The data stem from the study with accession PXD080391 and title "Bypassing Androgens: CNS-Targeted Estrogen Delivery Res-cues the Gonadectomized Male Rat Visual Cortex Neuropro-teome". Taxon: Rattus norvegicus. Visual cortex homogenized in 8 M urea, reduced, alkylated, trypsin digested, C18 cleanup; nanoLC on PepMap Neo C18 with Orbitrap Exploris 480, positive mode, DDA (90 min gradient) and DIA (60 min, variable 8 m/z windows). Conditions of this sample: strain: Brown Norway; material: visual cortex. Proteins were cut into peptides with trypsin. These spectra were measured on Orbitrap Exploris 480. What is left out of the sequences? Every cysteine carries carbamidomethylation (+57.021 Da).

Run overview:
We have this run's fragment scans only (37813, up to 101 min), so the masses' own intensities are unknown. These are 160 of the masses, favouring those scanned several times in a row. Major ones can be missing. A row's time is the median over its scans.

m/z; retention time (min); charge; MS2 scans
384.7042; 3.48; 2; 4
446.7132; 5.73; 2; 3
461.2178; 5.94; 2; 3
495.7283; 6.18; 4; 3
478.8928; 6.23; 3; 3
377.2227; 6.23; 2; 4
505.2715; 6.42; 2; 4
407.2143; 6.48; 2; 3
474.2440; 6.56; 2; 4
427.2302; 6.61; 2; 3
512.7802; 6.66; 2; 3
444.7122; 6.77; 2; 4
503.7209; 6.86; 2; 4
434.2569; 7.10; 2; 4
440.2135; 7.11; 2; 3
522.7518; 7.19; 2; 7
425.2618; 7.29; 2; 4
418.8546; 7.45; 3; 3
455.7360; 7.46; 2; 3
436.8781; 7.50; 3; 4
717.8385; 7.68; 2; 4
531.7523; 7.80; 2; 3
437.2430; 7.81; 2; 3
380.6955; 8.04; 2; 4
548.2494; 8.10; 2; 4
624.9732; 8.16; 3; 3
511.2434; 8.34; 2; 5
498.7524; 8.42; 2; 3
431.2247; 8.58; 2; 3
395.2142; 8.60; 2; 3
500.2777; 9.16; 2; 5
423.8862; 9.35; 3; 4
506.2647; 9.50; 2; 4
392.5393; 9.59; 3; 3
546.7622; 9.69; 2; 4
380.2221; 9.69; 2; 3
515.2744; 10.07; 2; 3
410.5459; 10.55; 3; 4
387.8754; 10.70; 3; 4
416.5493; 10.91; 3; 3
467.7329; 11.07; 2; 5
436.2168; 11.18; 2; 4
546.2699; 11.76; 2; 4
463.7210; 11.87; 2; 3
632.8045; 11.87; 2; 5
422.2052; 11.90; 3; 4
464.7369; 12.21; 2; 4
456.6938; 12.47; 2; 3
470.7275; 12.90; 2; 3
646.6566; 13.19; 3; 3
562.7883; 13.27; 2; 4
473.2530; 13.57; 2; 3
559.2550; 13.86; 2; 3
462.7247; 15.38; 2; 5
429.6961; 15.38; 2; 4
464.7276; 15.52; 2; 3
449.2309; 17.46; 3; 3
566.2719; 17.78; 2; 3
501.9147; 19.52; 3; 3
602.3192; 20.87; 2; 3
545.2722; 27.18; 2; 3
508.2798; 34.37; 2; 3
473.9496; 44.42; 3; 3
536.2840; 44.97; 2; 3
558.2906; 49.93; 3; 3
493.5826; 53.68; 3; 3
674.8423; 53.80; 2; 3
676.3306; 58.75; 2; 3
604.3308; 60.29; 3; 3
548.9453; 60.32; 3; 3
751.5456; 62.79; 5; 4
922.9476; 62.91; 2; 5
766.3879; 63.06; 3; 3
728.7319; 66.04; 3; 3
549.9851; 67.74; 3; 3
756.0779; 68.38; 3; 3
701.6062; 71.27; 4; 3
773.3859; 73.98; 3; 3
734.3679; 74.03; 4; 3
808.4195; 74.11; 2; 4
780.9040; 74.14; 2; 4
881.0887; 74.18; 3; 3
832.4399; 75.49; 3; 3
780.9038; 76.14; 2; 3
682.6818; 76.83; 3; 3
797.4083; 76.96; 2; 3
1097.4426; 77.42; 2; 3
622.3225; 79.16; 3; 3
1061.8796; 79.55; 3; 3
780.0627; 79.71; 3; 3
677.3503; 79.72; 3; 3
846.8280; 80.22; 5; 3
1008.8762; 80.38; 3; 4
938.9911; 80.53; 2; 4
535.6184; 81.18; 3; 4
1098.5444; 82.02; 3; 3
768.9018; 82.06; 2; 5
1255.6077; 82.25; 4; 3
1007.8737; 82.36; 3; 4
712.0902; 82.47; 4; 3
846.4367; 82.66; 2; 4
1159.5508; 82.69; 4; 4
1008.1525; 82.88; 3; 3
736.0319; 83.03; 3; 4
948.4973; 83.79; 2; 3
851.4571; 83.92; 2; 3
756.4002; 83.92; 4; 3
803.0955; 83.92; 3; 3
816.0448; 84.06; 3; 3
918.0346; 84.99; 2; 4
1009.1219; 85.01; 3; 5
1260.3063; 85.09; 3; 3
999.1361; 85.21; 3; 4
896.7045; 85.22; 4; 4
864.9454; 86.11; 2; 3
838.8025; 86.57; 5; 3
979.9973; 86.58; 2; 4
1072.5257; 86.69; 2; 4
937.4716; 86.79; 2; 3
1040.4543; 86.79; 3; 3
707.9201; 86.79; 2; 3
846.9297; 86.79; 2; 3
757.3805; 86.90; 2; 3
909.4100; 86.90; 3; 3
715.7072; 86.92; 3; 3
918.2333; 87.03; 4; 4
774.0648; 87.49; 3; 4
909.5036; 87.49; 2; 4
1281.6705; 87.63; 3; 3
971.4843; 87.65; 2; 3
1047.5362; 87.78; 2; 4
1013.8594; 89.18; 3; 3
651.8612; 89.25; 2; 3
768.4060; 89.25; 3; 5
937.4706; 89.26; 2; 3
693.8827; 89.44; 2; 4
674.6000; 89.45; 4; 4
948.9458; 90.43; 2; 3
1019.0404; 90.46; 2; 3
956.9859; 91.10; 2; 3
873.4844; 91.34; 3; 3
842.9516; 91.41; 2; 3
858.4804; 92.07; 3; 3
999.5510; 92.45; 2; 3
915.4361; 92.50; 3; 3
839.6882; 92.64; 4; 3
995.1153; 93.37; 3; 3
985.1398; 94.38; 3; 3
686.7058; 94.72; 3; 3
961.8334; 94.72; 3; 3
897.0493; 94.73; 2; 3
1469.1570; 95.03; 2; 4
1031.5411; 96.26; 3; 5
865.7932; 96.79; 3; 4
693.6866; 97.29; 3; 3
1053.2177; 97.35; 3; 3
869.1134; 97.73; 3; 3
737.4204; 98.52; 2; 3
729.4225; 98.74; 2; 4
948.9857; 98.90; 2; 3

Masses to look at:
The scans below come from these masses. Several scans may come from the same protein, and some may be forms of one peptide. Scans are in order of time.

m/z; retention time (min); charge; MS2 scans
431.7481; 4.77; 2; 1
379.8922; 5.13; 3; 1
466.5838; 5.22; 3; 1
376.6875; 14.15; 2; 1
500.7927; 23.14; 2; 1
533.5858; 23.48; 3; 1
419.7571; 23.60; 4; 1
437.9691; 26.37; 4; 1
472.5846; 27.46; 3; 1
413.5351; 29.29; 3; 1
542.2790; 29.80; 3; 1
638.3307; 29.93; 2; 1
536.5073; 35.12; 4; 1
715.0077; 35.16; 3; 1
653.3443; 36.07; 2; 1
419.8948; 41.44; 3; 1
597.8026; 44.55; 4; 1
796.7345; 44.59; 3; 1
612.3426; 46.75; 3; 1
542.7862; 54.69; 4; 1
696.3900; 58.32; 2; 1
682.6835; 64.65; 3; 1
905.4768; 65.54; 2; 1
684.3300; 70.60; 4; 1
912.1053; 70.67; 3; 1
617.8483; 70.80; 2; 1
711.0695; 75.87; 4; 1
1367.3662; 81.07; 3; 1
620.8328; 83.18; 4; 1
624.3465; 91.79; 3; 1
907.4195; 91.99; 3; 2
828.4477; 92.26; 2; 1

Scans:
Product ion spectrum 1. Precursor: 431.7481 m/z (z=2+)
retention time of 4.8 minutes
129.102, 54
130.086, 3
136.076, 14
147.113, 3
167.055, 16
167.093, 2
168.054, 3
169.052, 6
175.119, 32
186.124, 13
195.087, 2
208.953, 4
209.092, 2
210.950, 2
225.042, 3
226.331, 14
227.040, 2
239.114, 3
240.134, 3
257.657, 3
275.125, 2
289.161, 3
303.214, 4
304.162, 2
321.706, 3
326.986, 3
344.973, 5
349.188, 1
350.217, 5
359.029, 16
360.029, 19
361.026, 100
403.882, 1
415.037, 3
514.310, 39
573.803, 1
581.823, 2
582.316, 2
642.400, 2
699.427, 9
Peak identities: 175.119 (y1), 303.214 (y2), 514.310 (y4), 257.657 (y4²⁺), 642.400 (y5), 321.706 (y5²⁺), 699.427 (y6), 350.217 (y6²⁺), 349.188 (b3), 136.076 (immonium Y)
Match: YGKPNKR (confidence 99%)
Protein: PC4 and SFRS1-interacting protein (Psip1, Q812D1) (or a close relative)

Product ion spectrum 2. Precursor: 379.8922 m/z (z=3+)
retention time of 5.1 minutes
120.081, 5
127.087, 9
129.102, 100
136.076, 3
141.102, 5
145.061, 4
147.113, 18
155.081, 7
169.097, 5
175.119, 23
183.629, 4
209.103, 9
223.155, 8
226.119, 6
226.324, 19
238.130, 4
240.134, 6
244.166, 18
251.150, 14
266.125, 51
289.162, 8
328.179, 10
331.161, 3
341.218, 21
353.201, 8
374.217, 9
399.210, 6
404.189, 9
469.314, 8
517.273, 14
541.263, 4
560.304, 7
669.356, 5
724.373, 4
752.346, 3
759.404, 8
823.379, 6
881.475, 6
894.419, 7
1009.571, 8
Peak identities: 147.113 (y1), 244.166 (y2), 341.218 (y3), 469.314 (y4), 881.475 (y8), 1009.571 (y9), 129.102 (b2²⁺), 669.356 (b6), 374.217 (precursor-NH3³⁺), 127.087 (internal-GP-CO), 155.081 (internal-GP)
Match: KKGPEEKPPK (confidence 99%)
Protein: PC4 and SFRS1-interacting protein (Psip1, Q812D1)

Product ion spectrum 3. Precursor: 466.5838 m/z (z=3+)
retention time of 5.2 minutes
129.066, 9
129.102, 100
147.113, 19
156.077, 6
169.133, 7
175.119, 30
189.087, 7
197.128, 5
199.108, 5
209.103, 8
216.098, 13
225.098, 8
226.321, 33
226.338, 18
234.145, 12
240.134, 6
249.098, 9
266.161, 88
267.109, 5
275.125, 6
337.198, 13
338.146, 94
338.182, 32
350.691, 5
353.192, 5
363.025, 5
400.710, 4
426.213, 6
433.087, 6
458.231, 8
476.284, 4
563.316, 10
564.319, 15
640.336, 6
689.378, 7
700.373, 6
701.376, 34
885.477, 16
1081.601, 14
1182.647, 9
Peak identities: 147.113 (y1), 234.145 (y2), 885.477 (y7), 1081.601 (y9), 1182.647 (y10), 216.098 (b2), 129.102 (y1-H2O), 353.192 (y3-H2O), 640.336 (y11-NH3²⁺)
Match: TNTPVKEKEHSK (confidence 90%)
Protein: Splicing regulatory glutamine/lysine-rich protein 1 (Srek1, Q9JKL7)

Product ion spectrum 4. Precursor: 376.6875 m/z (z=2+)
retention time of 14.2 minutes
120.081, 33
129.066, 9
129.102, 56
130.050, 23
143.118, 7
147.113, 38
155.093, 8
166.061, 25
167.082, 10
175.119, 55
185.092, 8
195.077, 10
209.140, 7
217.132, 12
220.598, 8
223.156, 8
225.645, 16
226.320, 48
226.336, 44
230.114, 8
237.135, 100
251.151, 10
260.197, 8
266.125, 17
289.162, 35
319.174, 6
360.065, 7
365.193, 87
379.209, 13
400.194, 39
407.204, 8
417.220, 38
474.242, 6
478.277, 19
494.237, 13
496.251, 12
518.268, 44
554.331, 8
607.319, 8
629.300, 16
Peak identities: 175.119 (y1), 496.251 (y4), 129.066 (b2), 120.081 (immonium F)
Match: AGQSSFR (confidence 90%)
Protein: Paralemmin A kinase anchor protein (Pakap, A0A8I6A5A3)
Likely interfering peptide: VHQLETQNR (3+, m/z 375.53): 237.135 (b2), 289.162 (y2), 365.193 (b3), 417.220 (y3), 478.277 (b4), 518.268 (y4), 607.319 (b5)

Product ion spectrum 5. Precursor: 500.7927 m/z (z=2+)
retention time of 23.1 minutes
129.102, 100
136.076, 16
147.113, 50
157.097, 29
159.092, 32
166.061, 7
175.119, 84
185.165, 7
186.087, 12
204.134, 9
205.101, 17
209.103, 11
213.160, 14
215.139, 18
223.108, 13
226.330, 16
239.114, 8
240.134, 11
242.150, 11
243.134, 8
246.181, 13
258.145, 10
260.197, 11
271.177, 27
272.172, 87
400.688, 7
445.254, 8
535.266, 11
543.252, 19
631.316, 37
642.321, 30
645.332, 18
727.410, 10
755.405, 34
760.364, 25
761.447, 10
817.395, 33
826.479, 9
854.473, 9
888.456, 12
Peak identities: 147.113 (y1), 246.181 (y2), 543.252 (b5), 642.321 (b6), 755.405 (b7), 854.473 (b8), 129.102 (y1-H2O), 727.410 (a7), 826.479 (a8)
Match: SRPSDVIVK (confidence 75%)
Protein: RCG46046 (Astn1, A6ID38), if the peptide is right
Likely interfering peptide: IEENQKDAENVGR (3+, m/z 501.25): 175.119 (y1), 243.134 (b2), 445.254 (y4), 645.332 (y6), 760.364 (y7), 888.456 (y8)

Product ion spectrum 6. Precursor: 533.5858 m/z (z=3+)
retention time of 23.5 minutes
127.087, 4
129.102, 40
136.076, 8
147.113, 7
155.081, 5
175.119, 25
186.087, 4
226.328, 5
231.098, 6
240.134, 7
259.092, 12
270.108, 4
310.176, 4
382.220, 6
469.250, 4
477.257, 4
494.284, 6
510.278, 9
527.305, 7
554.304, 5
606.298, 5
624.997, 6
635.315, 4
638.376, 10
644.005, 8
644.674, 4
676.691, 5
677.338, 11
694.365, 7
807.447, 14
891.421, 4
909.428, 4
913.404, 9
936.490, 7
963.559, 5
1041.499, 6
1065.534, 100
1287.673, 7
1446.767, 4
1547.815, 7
Peak identities: 147.113 (y1), 310.176 (y2), 635.315 (y5), 913.404 (y7), 1041.499 (y8), 186.087 (b2), 129.102 (y1-H2O), 136.076 (immonium Y)
Match: NADGTVKYDSTHYK (confidence 90%)
Protein: Aldo-keto reductase family 1 member A1 (Akr1a1, P51635)
Likely interfering peptide: EEIAEYRR (2+, m/z 533.27): 175.119 (y1), 259.092 (b2), 494.284 (y3), 694.365 (y5), 807.447 (y6), 891.421 (b7), 936.490 (y7)

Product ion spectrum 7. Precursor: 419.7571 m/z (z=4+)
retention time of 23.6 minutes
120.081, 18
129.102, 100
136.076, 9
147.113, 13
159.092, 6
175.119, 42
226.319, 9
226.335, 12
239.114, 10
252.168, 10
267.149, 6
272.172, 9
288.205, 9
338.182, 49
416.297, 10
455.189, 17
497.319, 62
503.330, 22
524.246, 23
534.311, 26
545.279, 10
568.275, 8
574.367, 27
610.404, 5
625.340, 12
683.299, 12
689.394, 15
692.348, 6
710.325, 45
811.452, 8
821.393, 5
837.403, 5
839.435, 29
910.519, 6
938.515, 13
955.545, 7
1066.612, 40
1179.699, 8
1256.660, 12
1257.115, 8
Peak identities: 175.119 (y1), 272.172 (y2), 497.319 (y4), 610.404 (y5), 938.515 (b9), 1066.612 (b10), 1179.699 (b11), 910.519 (a9)
Match: RGRPAATEVKIPKPR (confidence 90%)
Protein: PC4 and SFRS1-interacting protein (Psip1, Q812D1)
Likely interfering peptide: HTTDLDASKIR (3+, m/z 419.56): 239.114 (b2), 288.205 (y2), 416.297 (y3), 455.189 (b4), 503.330 (y4), 568.275 (b5), 574.367 (y5), 683.299 (b6), 689.394 (y6)

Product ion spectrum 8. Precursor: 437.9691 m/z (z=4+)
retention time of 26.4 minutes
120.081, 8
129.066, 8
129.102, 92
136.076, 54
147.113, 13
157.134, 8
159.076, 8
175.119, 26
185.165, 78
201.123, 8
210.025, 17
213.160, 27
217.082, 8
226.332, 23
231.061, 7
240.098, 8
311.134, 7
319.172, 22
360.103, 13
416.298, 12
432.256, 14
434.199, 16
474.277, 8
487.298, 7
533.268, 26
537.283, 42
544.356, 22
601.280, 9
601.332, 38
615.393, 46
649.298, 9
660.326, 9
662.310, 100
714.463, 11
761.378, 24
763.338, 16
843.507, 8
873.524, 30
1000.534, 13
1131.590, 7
Peak identities: 175.119 (y1), 474.277 (y4), 1131.590 (y11), 136.076 (immonium Y)
Match: YDEPLGKNDGSVNGKR (confidence 60%)
Protein: Tubulin-folding cofactor B (Tbcb, Q1RP74), if the peptide is right
Likely interfering peptide: LKDDEVAQLRK (3+, m/z 438.92): 147.113 (y1), 416.298 (y3), 544.356 (y4), 601.280 (b5), 615.393 (y5), 714.463 (y6), 843.507 (y7)

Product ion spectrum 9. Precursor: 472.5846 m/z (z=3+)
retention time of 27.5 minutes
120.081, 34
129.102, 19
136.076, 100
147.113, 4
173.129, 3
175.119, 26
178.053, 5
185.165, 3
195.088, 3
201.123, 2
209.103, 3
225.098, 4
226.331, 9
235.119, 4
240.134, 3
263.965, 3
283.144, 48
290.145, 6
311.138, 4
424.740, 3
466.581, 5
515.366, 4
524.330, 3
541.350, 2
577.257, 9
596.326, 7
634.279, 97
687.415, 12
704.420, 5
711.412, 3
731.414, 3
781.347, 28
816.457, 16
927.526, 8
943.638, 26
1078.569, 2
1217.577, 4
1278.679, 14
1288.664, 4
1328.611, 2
Peak identities: 175.119 (y1), 704.420 (y5), 1078.569 (y9), 596.326 (y10²⁺), 1278.679 (y11), 225.098 (b2), 524.330 (y4-NH3), 466.581 (precursor-H2O³⁺), 173.129 (internal-SL-CO), 201.123 (internal-SL), 136.076 (immonium Y)
Match: HSLASSEYPIRR (confidence 99%)
Protein: Galactokinase (Galk1, A0A8I6ARU6)

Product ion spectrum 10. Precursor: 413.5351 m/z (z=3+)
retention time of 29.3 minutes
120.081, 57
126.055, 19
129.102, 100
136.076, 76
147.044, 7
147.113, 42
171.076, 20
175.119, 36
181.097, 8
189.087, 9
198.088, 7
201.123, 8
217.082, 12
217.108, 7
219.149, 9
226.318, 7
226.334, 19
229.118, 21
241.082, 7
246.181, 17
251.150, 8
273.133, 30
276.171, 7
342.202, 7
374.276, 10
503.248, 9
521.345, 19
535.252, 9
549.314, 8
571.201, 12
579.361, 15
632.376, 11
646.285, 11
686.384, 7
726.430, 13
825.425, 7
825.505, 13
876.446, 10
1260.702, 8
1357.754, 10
Peak identities: 147.113 (y1), 246.181 (y2), 374.276 (y3), 521.345 (y4), 129.102 (y1-H2O), 632.376 (y5-H2O), 876.446 (y7-H2O), 503.248 (y8-H2O²⁺), 198.088 (b2-H2O), 571.201 (b5-H2O), 120.081 (immonium F)
Match: QSEEDEFKVK (confidence 90%)
Protein: Paralemmin A kinase anchor protein (Pakap, A0A8I6A5A3)

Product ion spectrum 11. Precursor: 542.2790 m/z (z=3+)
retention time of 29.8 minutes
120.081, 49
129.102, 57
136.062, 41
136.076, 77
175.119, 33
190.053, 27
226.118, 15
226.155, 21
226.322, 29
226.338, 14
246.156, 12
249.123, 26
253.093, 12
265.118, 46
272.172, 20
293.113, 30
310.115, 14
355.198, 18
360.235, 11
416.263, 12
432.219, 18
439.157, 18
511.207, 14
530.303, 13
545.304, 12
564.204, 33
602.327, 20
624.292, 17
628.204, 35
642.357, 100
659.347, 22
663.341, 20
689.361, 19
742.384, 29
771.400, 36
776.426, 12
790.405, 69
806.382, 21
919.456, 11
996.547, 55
Peak identities: 175.119 (y1), 360.235 (y3), 663.341 (y6), 776.426 (y7), 511.207 (b4), 624.292 (b5)
Match: MHNQIPQITSDGKR (confidence 90%)
Protein: ATP-dependent RNA helicase DDX1 (Ddx1, Q641Y8)
Likely interfering peptide: YETSGIGEAR (2+, m/z 541.76): 246.156 (y2), 293.113 (b2), 432.219 (y4), 545.304 (y5), 602.327 (y6), 689.361 (y7), 790.405 (y8)

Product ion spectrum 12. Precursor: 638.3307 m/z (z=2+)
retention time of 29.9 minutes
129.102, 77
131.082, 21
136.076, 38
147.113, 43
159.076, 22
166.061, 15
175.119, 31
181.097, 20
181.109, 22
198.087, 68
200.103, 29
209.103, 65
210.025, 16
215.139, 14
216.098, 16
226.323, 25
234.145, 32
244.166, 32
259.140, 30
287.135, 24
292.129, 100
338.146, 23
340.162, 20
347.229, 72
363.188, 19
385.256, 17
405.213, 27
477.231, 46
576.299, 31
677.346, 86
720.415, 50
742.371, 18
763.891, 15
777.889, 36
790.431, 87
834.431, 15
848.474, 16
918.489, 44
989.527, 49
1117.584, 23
Peak identities: 147.113 (y1), 363.188 (y3), 477.231 (y4), 576.299 (y5), 677.346 (y6), 790.431 (y7), 918.489 (y8), 989.527 (y9), 1117.584 (y11), 159.076 (b2), 216.098 (b3), 287.135 (b4), 129.102 (y1-H2O), 198.087 (b3-H2O), 340.162 (b5-H2O), 131.082 (a2), 259.140 (a4), 200.103 (internal-AQ), 215.139 (internal-LT)
Match: GTGAAQLTVNSEK (confidence 99%)
Protein: AP-3 complex subunit beta (Ap3b2, A0ABK0LE23)

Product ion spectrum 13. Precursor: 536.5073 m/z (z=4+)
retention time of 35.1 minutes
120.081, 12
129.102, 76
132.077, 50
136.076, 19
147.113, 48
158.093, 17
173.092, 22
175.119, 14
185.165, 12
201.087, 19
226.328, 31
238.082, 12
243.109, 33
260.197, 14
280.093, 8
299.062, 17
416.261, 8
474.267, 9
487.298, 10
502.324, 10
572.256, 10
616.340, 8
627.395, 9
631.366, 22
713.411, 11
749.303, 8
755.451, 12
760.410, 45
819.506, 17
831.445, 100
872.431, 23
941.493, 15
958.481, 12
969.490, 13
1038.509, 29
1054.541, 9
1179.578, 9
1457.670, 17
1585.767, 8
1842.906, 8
Compared with scan 6, this peptide measures about 544.26 Da heavier. Shared peaks include that scan's y1. Moved by the same mass: scan 6's y5 to 1179.578 (y9 here), y7 to 1457.670 (y11 here), y8 to 1585.767 (y12 here).
Peak identities: 147.113 (y1), 1179.578 (y9), 1457.670 (y11), 1585.767 (y12), 1842.906 (y15), 129.102 (y1-H2O), 158.093 (a2), 136.076 (immonium Y)
Match: NADGTVKYDSTHYKETWK (confidence 90%)
Protein: Aldo-keto reductase family 1 member A1 (Akr1a1, P51635)

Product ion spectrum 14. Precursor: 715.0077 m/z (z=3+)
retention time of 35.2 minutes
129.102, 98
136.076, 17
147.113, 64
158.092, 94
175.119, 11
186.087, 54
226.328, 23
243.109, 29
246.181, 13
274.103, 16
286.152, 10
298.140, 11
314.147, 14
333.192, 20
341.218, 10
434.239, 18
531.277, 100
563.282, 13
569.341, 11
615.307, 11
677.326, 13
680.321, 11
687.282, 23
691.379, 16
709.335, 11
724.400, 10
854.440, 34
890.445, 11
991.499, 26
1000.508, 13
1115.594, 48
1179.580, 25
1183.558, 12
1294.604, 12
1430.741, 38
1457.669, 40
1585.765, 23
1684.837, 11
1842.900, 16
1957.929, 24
The same neutral mass as scan 13, in a different charge state and at about the same time. Recurring here: that scan's y1, y9, y11, y12 and y15.
Peak identities: 147.113 (y1), 333.192 (y2), 434.239 (y3), 563.282 (y4), 691.379 (y5), 854.440 (y6), 991.499 (y7), 1179.580 (y9), 1294.604 (y10), 1457.669 (y11), 1585.765 (y12), 1684.837 (y13), 1842.900 (y15), 1957.929 (y16), 186.087 (b2), 129.102 (y1-H2O), 158.092 (a2), 709.335 (precursor-NH3³⁺), 274.103 (internal-DGT), 136.076 (immonium Y)
Match: NADGTVKYDSTHYKETWK (confidence 99%)
Protein: Aldo-keto reductase family 1 member A1 (Akr1a1, P51635)
Likely interfering peptide: AGNAPKDEIESAVK (2+, m/z 714.87): 243.109 (b3), 246.181 (y2), 314.147 (b4), 890.445 (y8), 1115.594 (y10), 1183.558 (b12)

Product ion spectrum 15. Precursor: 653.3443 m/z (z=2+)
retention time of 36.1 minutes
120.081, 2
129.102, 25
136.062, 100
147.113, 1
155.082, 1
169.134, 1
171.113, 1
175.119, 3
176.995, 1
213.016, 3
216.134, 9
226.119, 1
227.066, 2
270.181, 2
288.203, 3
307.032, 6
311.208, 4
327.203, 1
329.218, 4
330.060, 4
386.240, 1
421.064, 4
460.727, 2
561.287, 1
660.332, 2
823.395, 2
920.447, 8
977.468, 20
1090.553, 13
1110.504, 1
Peak identities: 175.119 (y1), 288.203 (y2), 660.332 (y5), 823.395 (y6), 920.447 (y7), 460.727 (y7²⁺), 977.468 (y8), 1090.553 (y9), 216.134 (b2), 329.218 (b3), 386.240 (b4), 311.208 (b3-H2O)
Match: SKLGPYNEELR (confidence 99%)
Protein: Tubulin-folding cofactor B (Tbcb, Q1RP74)

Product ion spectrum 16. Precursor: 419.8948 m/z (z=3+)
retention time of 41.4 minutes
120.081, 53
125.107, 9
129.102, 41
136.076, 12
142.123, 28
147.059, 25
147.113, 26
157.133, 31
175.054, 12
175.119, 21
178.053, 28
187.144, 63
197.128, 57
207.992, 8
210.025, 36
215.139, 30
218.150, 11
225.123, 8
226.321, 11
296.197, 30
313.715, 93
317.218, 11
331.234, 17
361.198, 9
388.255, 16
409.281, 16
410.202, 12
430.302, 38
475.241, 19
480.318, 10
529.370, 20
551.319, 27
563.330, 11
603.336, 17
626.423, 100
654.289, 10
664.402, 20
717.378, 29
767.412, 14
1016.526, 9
Peak identities: 175.119 (y1), 361.198 (y2), 475.241 (y3), 603.336 (y4), 717.378 (y5), 1016.526 (y8), 225.123 (b2-NH3), 410.202 (b4-H2O)
Match: QLDALNKNWR (confidence 90%)
Protein: Aldo-keto reductase family 1 member A1 (Akr1a1, P51635)
Likely interfering peptide: LTPVVLAK (2+, m/z 420.78): 147.113 (y1), 215.139 (b2), 218.150 (y2), 331.234 (y3), 430.302 (y4), 529.370 (y5), 626.423 (y6)

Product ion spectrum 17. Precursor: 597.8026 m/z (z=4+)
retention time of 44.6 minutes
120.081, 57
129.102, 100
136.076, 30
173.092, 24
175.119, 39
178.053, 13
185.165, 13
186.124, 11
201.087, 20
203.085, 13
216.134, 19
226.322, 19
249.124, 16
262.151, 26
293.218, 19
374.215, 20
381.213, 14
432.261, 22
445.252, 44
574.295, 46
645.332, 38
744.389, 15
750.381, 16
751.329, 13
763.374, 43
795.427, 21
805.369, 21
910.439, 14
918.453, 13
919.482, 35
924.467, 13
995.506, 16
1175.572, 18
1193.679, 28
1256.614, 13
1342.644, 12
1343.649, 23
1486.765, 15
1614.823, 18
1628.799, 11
Peak identities: 175.119 (y1), 374.215 (y3), 445.252 (y4), 574.295 (y5), 645.332 (y6), 750.381 (y13²⁺), 1628.799 (y14), 216.134 (b2), 1486.765 (b13), 1614.823 (b14), 136.076 (immonium Y)
Match: SKLGPYNEELRAQQEAEAAQR (confidence 99%)
Protein: Tubulin-folding cofactor B (Tbcb, Q1RP74)

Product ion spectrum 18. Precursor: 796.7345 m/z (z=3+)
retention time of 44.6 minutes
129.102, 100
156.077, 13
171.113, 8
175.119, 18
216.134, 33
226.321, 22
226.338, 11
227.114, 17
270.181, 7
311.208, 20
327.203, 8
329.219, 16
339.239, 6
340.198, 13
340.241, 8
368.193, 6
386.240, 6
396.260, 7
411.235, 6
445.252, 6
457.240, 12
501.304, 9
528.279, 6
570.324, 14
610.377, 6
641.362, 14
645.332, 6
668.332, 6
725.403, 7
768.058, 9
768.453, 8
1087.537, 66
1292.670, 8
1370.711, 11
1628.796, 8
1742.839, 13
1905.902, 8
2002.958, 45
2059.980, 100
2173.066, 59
The same neutral mass as scan 17, in a different charge state and at about the same time. The peaks in common include scan 17's b2, y1, y4, y6 and y14.
Peak identities: 175.119 (y1), 445.252 (y4), 645.332 (y6), 1370.711 (y12), 1628.796 (y14), 1742.839 (y15), 1905.902 (y16), 2002.958 (y17), 2059.980 (y18), 2173.066 (y19), 216.134 (b2), 329.219 (b3), 386.240 (b4), 311.208 (b3-H2O), 171.113 (internal-LG), 396.260 (internal-KLGP), 528.279 (internal-EELR)
Match: SKLGPYNEELRAQQEAEAAQR (confidence 99%)
Protein: Tubulin-folding cofactor B (Tbcb, Q1RP74)

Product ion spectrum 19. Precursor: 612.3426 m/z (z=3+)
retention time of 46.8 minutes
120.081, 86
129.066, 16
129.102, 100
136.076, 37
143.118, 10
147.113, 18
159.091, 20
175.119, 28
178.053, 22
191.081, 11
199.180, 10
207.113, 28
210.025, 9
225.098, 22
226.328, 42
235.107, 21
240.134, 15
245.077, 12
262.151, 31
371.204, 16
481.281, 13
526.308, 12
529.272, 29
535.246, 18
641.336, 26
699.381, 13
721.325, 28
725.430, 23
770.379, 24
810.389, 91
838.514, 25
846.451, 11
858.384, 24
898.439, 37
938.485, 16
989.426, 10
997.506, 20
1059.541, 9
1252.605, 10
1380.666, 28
Peak identities: 147.113 (y1), 371.204 (y3), 725.430 (y6), 838.514 (y7), 526.308 (b4), 641.336 (b5), 770.379 (b6), 898.439 (b7), 997.506 (b8), 129.102 (y1-H2O)
Match: RQQLDEQVLLLQHSK (confidence 99%)
Protein: Paralemmin A kinase anchor protein (Pakap, A0A8I6A5A3)

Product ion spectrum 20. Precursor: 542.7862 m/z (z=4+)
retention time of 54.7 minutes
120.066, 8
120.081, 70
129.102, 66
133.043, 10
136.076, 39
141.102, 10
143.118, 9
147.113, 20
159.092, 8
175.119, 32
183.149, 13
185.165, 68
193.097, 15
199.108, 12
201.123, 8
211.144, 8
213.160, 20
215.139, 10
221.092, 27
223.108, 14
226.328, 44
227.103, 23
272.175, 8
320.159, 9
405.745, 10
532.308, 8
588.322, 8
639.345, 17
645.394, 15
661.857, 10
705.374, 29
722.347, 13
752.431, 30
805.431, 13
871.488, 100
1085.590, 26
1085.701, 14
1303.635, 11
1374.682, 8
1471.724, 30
Peak identities: 175.119 (y1), 1303.635 (y11), 1374.682 (y12), 1471.724 (y13), 272.175 (a2), 159.092 (immonium W)
Match: WLLQGVPAGTAEEEEARRR (confidence 60%)
Protein: Paralemmin A kinase anchor protein (Pakap, A0A8I6A5A3), if the peptide is right

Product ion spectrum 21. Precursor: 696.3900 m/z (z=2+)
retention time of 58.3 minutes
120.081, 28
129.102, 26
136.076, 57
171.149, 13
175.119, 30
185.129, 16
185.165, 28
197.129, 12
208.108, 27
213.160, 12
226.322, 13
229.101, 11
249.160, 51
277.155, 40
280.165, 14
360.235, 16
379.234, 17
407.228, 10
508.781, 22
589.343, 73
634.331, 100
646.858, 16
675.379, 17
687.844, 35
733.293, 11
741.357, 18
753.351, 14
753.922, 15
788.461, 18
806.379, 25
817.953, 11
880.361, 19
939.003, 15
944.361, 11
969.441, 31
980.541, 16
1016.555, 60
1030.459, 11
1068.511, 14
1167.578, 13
Peak identities: 175.119 (y1), 360.235 (y3), 675.379 (y6), 788.461 (y7), 1016.555 (y9), 508.781 (y9²⁺), 277.155 (b2), 249.160 (a2), 136.076 (immonium Y)
Match: YIVPMITVDGKR (confidence 99%)
Protein: Aldo-keto reductase family 1 member A1 (Akr1a1, P51635)
Likely interfering peptide: QPVVYGDPFQSR (2+, m/z 696.85): 634.331 (y5), 806.379 (y7), 969.441 (y8), 1068.511 (y9), 1167.578 (y10)

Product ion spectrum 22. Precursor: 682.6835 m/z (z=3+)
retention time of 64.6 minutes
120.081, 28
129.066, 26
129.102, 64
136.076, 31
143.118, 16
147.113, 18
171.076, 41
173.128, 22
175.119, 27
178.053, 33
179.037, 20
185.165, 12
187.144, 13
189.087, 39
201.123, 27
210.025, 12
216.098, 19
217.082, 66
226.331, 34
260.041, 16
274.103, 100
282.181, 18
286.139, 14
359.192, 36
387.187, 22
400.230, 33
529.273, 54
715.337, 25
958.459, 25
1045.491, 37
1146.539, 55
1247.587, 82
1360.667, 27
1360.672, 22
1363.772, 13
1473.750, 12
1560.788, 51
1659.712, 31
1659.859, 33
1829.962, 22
Peak identities: 175.119 (y1), 400.230 (y3), 529.273 (y4), 715.337 (y6), 958.459 (y8), 1045.491 (y9), 1146.539 (y10), 1247.587 (y11), 1360.672 (y12), 1473.750 (y13), 1560.788 (y14), 1659.859 (y15), 1829.962 (y17), 217.082 (b2), 274.103 (b3), 387.187 (b4), 189.087 (a2), 359.192 (a4), 173.128 (internal-SL-CO), 201.123 (internal-SL), 286.139 (internal-DGL)
Match: TDGLVSLLTTSKDADEPQR (confidence 99%)
Protein: Galactokinase (Galk1, A0A8I6ARU6)

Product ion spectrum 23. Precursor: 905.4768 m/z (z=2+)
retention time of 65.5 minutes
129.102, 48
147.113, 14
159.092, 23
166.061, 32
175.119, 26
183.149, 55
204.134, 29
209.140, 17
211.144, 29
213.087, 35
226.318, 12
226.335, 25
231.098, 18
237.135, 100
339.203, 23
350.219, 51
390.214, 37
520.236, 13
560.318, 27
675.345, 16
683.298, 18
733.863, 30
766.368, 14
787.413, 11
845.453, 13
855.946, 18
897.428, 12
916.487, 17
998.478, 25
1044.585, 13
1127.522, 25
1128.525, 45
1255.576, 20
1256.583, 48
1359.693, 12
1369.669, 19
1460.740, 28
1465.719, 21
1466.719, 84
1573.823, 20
Peak identities: no ion series assigned
Match: no confident match

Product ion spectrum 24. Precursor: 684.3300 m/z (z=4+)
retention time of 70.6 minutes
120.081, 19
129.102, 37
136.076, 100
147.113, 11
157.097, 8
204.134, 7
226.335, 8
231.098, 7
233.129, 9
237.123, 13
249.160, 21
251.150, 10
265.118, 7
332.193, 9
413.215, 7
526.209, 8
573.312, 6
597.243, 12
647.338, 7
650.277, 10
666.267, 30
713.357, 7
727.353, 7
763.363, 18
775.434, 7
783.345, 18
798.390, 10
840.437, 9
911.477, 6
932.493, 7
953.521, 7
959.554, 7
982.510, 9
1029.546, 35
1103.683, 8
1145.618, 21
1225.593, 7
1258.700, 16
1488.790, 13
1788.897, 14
Peak identities: 147.113 (y1), 204.134 (y2), 332.193 (y4), 647.338 (y7), 775.434 (y8), 959.554 (y10), 1145.618 (y12), 573.312 (y12²⁺), 1258.700 (y13), 1488.790 (y15), 1788.897 (y18), 713.357 (y21³⁺), 251.150 (b2), 526.209 (b4), 597.243 (b5), 783.345 (b7), 129.102 (y1-H2O), 666.267 (b6-H2O), 157.097 (internal-VG), 231.098 (internal-ET), 136.076 (immonium Y)
Match: HIDCASVYGNETEIGEALKESVGAGK (confidence 99%)
Protein: Aldo-keto reductase family 1 member A1 (Akr1a1, P51635)
Likely interfering peptide: YIYKGFESPSDNSSAMLLQWHEK (4+, m/z 683.33): 413.215 (y3), 727.353 (y5), 840.437 (y6), 953.521 (y7)

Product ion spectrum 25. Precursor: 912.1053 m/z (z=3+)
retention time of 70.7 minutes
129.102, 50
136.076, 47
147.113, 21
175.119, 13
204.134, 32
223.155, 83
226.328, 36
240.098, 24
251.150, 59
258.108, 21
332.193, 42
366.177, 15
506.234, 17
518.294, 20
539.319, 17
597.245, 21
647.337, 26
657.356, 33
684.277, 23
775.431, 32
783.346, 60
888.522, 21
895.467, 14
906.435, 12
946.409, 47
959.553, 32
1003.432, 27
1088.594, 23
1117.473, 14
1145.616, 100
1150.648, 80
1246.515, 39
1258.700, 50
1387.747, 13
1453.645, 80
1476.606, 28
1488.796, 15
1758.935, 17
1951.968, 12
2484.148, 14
The same neutral mass as scan 24, at another charge and at about the same time. The peaks in common include scan 24's y2, y4, y7, y8, y10, y12, y13 and y15.
Peak identities: 147.113 (y1), 204.134 (y2), 332.193 (y4), 518.294 (y6), 647.337 (y7), 775.431 (y8), 888.522 (y9), 959.553 (y10), 1088.594 (y11), 1145.616 (y12), 1258.700 (y13), 1387.747 (y14), 1488.796 (y15), 1951.968 (y19), 2484.148 (y24), 251.150 (b2), 366.177 (b3), 597.245 (b5), 684.277 (b6), 783.346 (b7), 946.409 (b8), 1003.432 (b9), 1117.473 (b10), 1246.515 (b11), 1476.606 (b13), 129.102 (y1-H2O), 223.155 (a2), 906.435 (precursor-NH3³⁺), 240.098 (internal-GEA-H2O), 258.108 (internal-GEA), 136.076 (immonium Y)
Match: HIDCASVYGNETEIGEALKESVGAGK (confidence 99%)
Protein: Aldo-keto reductase family 1 member A1 (Akr1a1, P51635)

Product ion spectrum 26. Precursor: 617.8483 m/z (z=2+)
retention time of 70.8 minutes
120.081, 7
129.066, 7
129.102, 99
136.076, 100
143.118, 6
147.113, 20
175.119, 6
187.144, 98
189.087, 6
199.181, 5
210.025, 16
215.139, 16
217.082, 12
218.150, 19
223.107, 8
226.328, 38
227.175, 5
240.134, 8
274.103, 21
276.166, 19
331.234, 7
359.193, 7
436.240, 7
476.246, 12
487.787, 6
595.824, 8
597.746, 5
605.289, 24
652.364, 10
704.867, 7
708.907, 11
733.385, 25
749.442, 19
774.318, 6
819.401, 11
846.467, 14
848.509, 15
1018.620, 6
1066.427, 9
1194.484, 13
Compared with scan 22, this peptide measures about 811.35 Da lighter. Shared peaks include that scan's b2 and b3. Moved by the same mass: that scan's y8 to 147.113 (y1 here), y11 to 436.240 (y4 here), y14 to 749.442 (y7 here), y15 to 848.509 (y8 here), y17 to 1018.620 (y10 here).
Peak identities: 147.113 (y1), 436.240 (y4), 749.442 (y7), 848.509 (y8), 1018.620 (y10), 217.082 (b2), 274.103 (b3), 129.102 (y1-H2O), 189.087 (a2)
Match: TDGLVSLLTTSK (confidence 90%)
Protein: Galactokinase (Galk1, A0A8I6ARU6)

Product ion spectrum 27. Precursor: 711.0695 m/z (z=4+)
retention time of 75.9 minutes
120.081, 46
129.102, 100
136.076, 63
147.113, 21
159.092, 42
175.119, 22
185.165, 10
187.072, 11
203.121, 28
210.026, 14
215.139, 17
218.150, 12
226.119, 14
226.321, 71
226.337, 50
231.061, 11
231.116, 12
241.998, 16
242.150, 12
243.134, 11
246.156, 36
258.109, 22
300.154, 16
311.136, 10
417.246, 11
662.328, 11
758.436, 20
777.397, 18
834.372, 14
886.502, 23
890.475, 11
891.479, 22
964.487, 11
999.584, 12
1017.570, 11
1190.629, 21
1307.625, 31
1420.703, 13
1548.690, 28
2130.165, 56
Peak identities: 175.119 (y1), 246.156 (y2), 834.372 (y7), 1548.690 (y13), 231.061 (b2), 120.081 (immonium F), 159.092 (immonium W)
Match: DDDSKVGFDKWPFMTTHTWGEDAR (confidence 60%)
Protein: Neuroendocrine convertase 2 (Pcsk2, P28841), if the peptide is right
Likely interfering peptide: GSYNLQDLLAQAK (2+, m/z 710.88): 147.113 (y1), 218.150 (y2), 417.246 (y4), 758.436 (y7), 886.502 (y8), 999.584 (y9)

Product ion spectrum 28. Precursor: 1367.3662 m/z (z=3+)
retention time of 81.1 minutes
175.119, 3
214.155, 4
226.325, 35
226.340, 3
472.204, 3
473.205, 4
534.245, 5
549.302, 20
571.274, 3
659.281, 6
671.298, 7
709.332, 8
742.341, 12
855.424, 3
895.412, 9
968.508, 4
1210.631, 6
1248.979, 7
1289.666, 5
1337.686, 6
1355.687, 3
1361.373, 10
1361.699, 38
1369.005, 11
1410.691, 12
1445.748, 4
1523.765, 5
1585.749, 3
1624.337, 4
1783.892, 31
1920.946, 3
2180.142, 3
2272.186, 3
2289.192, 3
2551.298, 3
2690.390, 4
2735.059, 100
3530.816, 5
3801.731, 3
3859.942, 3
Peak identities: 175.119 (y1), 534.245 (y4), 671.298 (y5), 742.341 (y6), 855.424 (y7), 968.508 (y8), 1410.691 (y12), 1523.765 (y13), 1783.892 (y15), 1920.946 (y16), 472.204 (b4), 571.274 (b5), 2180.142 (b20), 2690.390 (b24), 214.155 (a2), 1361.699 (precursor-NH3³⁺)
Match: QIDDVLSVASVRPAVLQVECHPYLAQNELIAHCQAR (confidence 90%)
Protein: Aldo-keto reductase family 1 member A1 (Akr1a1, P51635)

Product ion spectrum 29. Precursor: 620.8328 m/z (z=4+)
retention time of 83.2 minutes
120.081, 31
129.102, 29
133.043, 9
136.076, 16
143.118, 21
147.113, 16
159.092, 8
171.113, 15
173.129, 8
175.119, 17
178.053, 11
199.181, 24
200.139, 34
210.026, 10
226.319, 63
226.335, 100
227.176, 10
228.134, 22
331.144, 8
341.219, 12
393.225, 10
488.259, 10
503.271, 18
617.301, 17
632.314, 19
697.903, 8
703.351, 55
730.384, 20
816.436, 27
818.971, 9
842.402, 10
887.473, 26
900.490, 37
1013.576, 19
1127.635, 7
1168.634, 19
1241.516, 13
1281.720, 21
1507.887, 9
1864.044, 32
Peak identities: 147.113 (y1), 1168.634 (y10), 1281.720 (y11), 697.903 (y12²⁺), 1507.887 (y13), 818.971 (y14²⁺), 227.176 (b2), 129.102 (y1-H2O), 199.181 (a2)
Match: LIANDDMAELLLGESKLEQHLK (confidence 90%)
Protein: Tetratricopeptide repeat protein 7B (Ttc7b, A0A8I6A7F1)
Likely interfering peptide: NLLGLLEAAGNR (2+, m/z 620.85): 175.119 (y1), 228.134 (b2), 341.219 (b3), 488.259 (y5), 617.301 (y6), 730.384 (y7), 900.490 (y9), 1013.576 (y10)

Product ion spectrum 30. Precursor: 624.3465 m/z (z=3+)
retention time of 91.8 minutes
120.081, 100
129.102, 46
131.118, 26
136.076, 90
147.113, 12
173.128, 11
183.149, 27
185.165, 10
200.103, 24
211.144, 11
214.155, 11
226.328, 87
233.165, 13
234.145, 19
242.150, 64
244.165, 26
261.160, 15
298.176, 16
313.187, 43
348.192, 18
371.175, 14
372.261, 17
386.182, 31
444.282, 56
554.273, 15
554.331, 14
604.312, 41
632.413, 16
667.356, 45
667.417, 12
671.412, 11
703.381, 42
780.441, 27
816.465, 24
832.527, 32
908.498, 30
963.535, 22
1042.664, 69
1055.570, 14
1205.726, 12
Peak identities: 147.113 (y1), 234.145 (y2), 444.282 (y4), 604.312 (y5), 703.381 (y6), 816.465 (y7), 963.535 (y8), 386.182 (b3), 554.273 (b5), 667.356 (b6), 780.441 (b7), 908.498 (b8), 1055.570 (b9), 129.102 (y1-H2O), 298.176 (internal-PLS), 371.175 (internal-CPL), 120.081 (immonium F)
Match: TFHPALLQFLVCPLSK (confidence 99%)
Protein: Protein preY, mitochondrial (Pyurf, Q5U1Z8)

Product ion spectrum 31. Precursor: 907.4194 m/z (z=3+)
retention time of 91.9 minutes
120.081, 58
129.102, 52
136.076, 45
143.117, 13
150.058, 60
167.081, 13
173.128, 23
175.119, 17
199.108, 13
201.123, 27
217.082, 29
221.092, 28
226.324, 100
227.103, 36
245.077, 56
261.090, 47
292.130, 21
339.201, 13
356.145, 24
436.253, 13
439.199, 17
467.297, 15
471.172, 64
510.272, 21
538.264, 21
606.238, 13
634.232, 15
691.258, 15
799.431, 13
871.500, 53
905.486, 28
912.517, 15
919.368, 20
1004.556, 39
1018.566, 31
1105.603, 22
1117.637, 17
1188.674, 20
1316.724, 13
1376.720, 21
Peak identities: 150.058 (y1), 221.092 (b2), 292.130 (b3), 439.199 (b4), 538.264 (b5), 905.486 (b9), 1004.556 (b10), 1105.603 (b11), 1376.720 (b14), 261.090 (y2-H2O), 510.272 (a5), 339.201 (internal-PAAV), 356.145 (internal-PEE), 471.172 (internal-PEED), 634.232 (internal-PEEDY), 691.258 (internal-PEEDYG), 120.081 (immonium F), 136.076 (immonium Y)
Match: YGAFVKPAAVTVGDFPEEDYGLDEM (confidence 90%)
Protein: Tubulin-folding cofactor B (Tbcb, Q1RP74)
Likely interfering peptide: IKQDSNLIGPEGGVLSSTVVSQVQAVFPEGALTKR (4+, m/z 907.00): 175.119 (y1), 799.431 (b7), 871.500 (y8), 912.517 (b8), 1018.566 (y9), 1117.637 (y10), 1188.674 (y11), 1316.724 (y12)

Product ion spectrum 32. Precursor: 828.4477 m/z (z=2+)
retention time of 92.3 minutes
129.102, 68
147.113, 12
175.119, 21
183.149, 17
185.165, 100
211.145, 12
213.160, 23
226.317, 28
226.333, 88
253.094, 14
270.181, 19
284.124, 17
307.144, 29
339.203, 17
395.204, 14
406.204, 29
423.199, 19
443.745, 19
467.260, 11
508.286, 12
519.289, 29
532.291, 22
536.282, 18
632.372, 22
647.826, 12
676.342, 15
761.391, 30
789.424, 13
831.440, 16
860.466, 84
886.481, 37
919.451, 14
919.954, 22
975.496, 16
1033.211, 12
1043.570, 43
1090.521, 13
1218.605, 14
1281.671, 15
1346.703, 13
Peak identities: 175.119 (y1), 532.291 (y4), 1043.570 (y9), 270.181 (b3), 129.102 (a2)
Match: VGLDDLPLMAVPPYR (confidence 90%)
Protein: Tetratricopeptide repeat protein 7B (Ttc7b, A0A8I6A7F1)

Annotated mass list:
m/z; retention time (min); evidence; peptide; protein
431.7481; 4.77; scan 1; YGKPNKR; Psip1 (or a close relative)
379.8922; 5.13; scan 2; KKGPEEKPPK; Psip1
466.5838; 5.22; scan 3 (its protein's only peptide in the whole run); TNTPVKEKEHSK; Srek1 (rests on one peptide)
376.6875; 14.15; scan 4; AGQSSFR; Pakap
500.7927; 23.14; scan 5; SRPSDVIVK (uncertain); Astn1, if the peptide is right
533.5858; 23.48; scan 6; NADGTVKYDSTHYK; Akr1a1
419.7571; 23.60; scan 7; RGRPAATEVKIPKPR; Psip1
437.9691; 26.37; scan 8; YDEPLGKNDGSVNGKR (uncertain); Tbcb, if the peptide is right
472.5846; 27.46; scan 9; HSLASSEYPIRR; Galk1
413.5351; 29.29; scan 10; QSEEDEFKVK; Pakap
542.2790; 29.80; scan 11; MHNQIPQITSDGKR; Ddx1
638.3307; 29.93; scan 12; GTGAAQLTVNSEK; Ap3b2
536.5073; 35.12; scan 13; NADGTVKYDSTHYKETWK; Akr1a1
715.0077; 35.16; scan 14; NADGTVKYDSTHYKETWK; Akr1a1
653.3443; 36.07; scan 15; SKLGPYNEELR; Tbcb
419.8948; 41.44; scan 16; QLDALNKNWR; Akr1a1
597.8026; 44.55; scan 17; SKLGPYNEELRAQQEAEAAQR; Tbcb
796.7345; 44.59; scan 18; SKLGPYNEELRAQQEAEAAQR; Tbcb
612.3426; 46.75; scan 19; RQQLDEQVLLLQHSK; Pakap
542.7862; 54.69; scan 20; WLLQGVPAGTAEEEEARRR (uncertain); Pakap, if the peptide is right
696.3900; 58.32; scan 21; YIVPMITVDGKR; Akr1a1
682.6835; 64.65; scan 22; TDGLVSLLTTSKDADEPQR; Galk1
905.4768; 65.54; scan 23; unknown; -
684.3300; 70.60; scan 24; HIDCASVYGNETEIGEALKESVGAGK; Akr1a1
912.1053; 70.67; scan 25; HIDCASVYGNETEIGEALKESVGAGK; Akr1a1
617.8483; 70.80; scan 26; TDGLVSLLTTSK; Galk1
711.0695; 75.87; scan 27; DDDSKVGFDKWPFMTTHTWGEDAR (uncertain); Pcsk2, if the peptide is right
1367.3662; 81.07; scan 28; QIDDVLSVASVRPAVLQVECHPYLAQNELIAHCQAR; Akr1a1
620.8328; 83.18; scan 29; LIANDDMAELLLGESKLEQHLK; Ttc7b
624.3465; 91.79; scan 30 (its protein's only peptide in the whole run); TFHPALLQFLVCPLSK; Pyurf (rests on one peptide)
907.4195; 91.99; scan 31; YGAFVKPAAVTVGDFPEEDYGLDEM; Tbcb
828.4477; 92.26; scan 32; VGLDDLPLMAVPPYR; Ttc7b

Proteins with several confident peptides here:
- Scans 1, 2 and 7: 3 peptides of PC4 and SFRS1-interacting protein (Psip1, Q812D1). These scans cover residues 68-74, 179-193 and 218-227 of its 528 residues. 1 of the peptides could also come from a close relative.
- Scans 4, 10 and 19: 3 peptides of Paralemmin A kinase anchor protein (Pakap, A0A8I6A5A3). These scans cover residues 30-44, 71-80 and 208-214 of its 1299 residues. Scan 20 may belong here too.
- Scans 6, 13, 14, 16, 21, 24, 25 and 28: 6 peptides of Aldo-keto reductase family 1 member A1 (Akr1a1, P51635). These scans cover residues 43-68, 128-145, 168-203 and 288-309 of its 325 residues.
- Scans 9, 22 and 26: 3 peptides of Galactokinase (Galk1, A0A8I6ARU6). These scans cover residues 69-87 and 229-240 of its 441 residues.
- Scans 15, 17, 18 and 31: 3 peptides of Tubulin-folding cofactor B (Tbcb, Q1RP74). These scans cover residues 128-148 and 220-244 of its 244 residues. Scan 8 may belong here too.
- Scans 29 and 32: 2 peptides of Tetratricopeptide repeat protein 7B (Ttc7b, A0A8I6A7F1). These scans cover residues 37-58 and 123-137 of its 914 residues.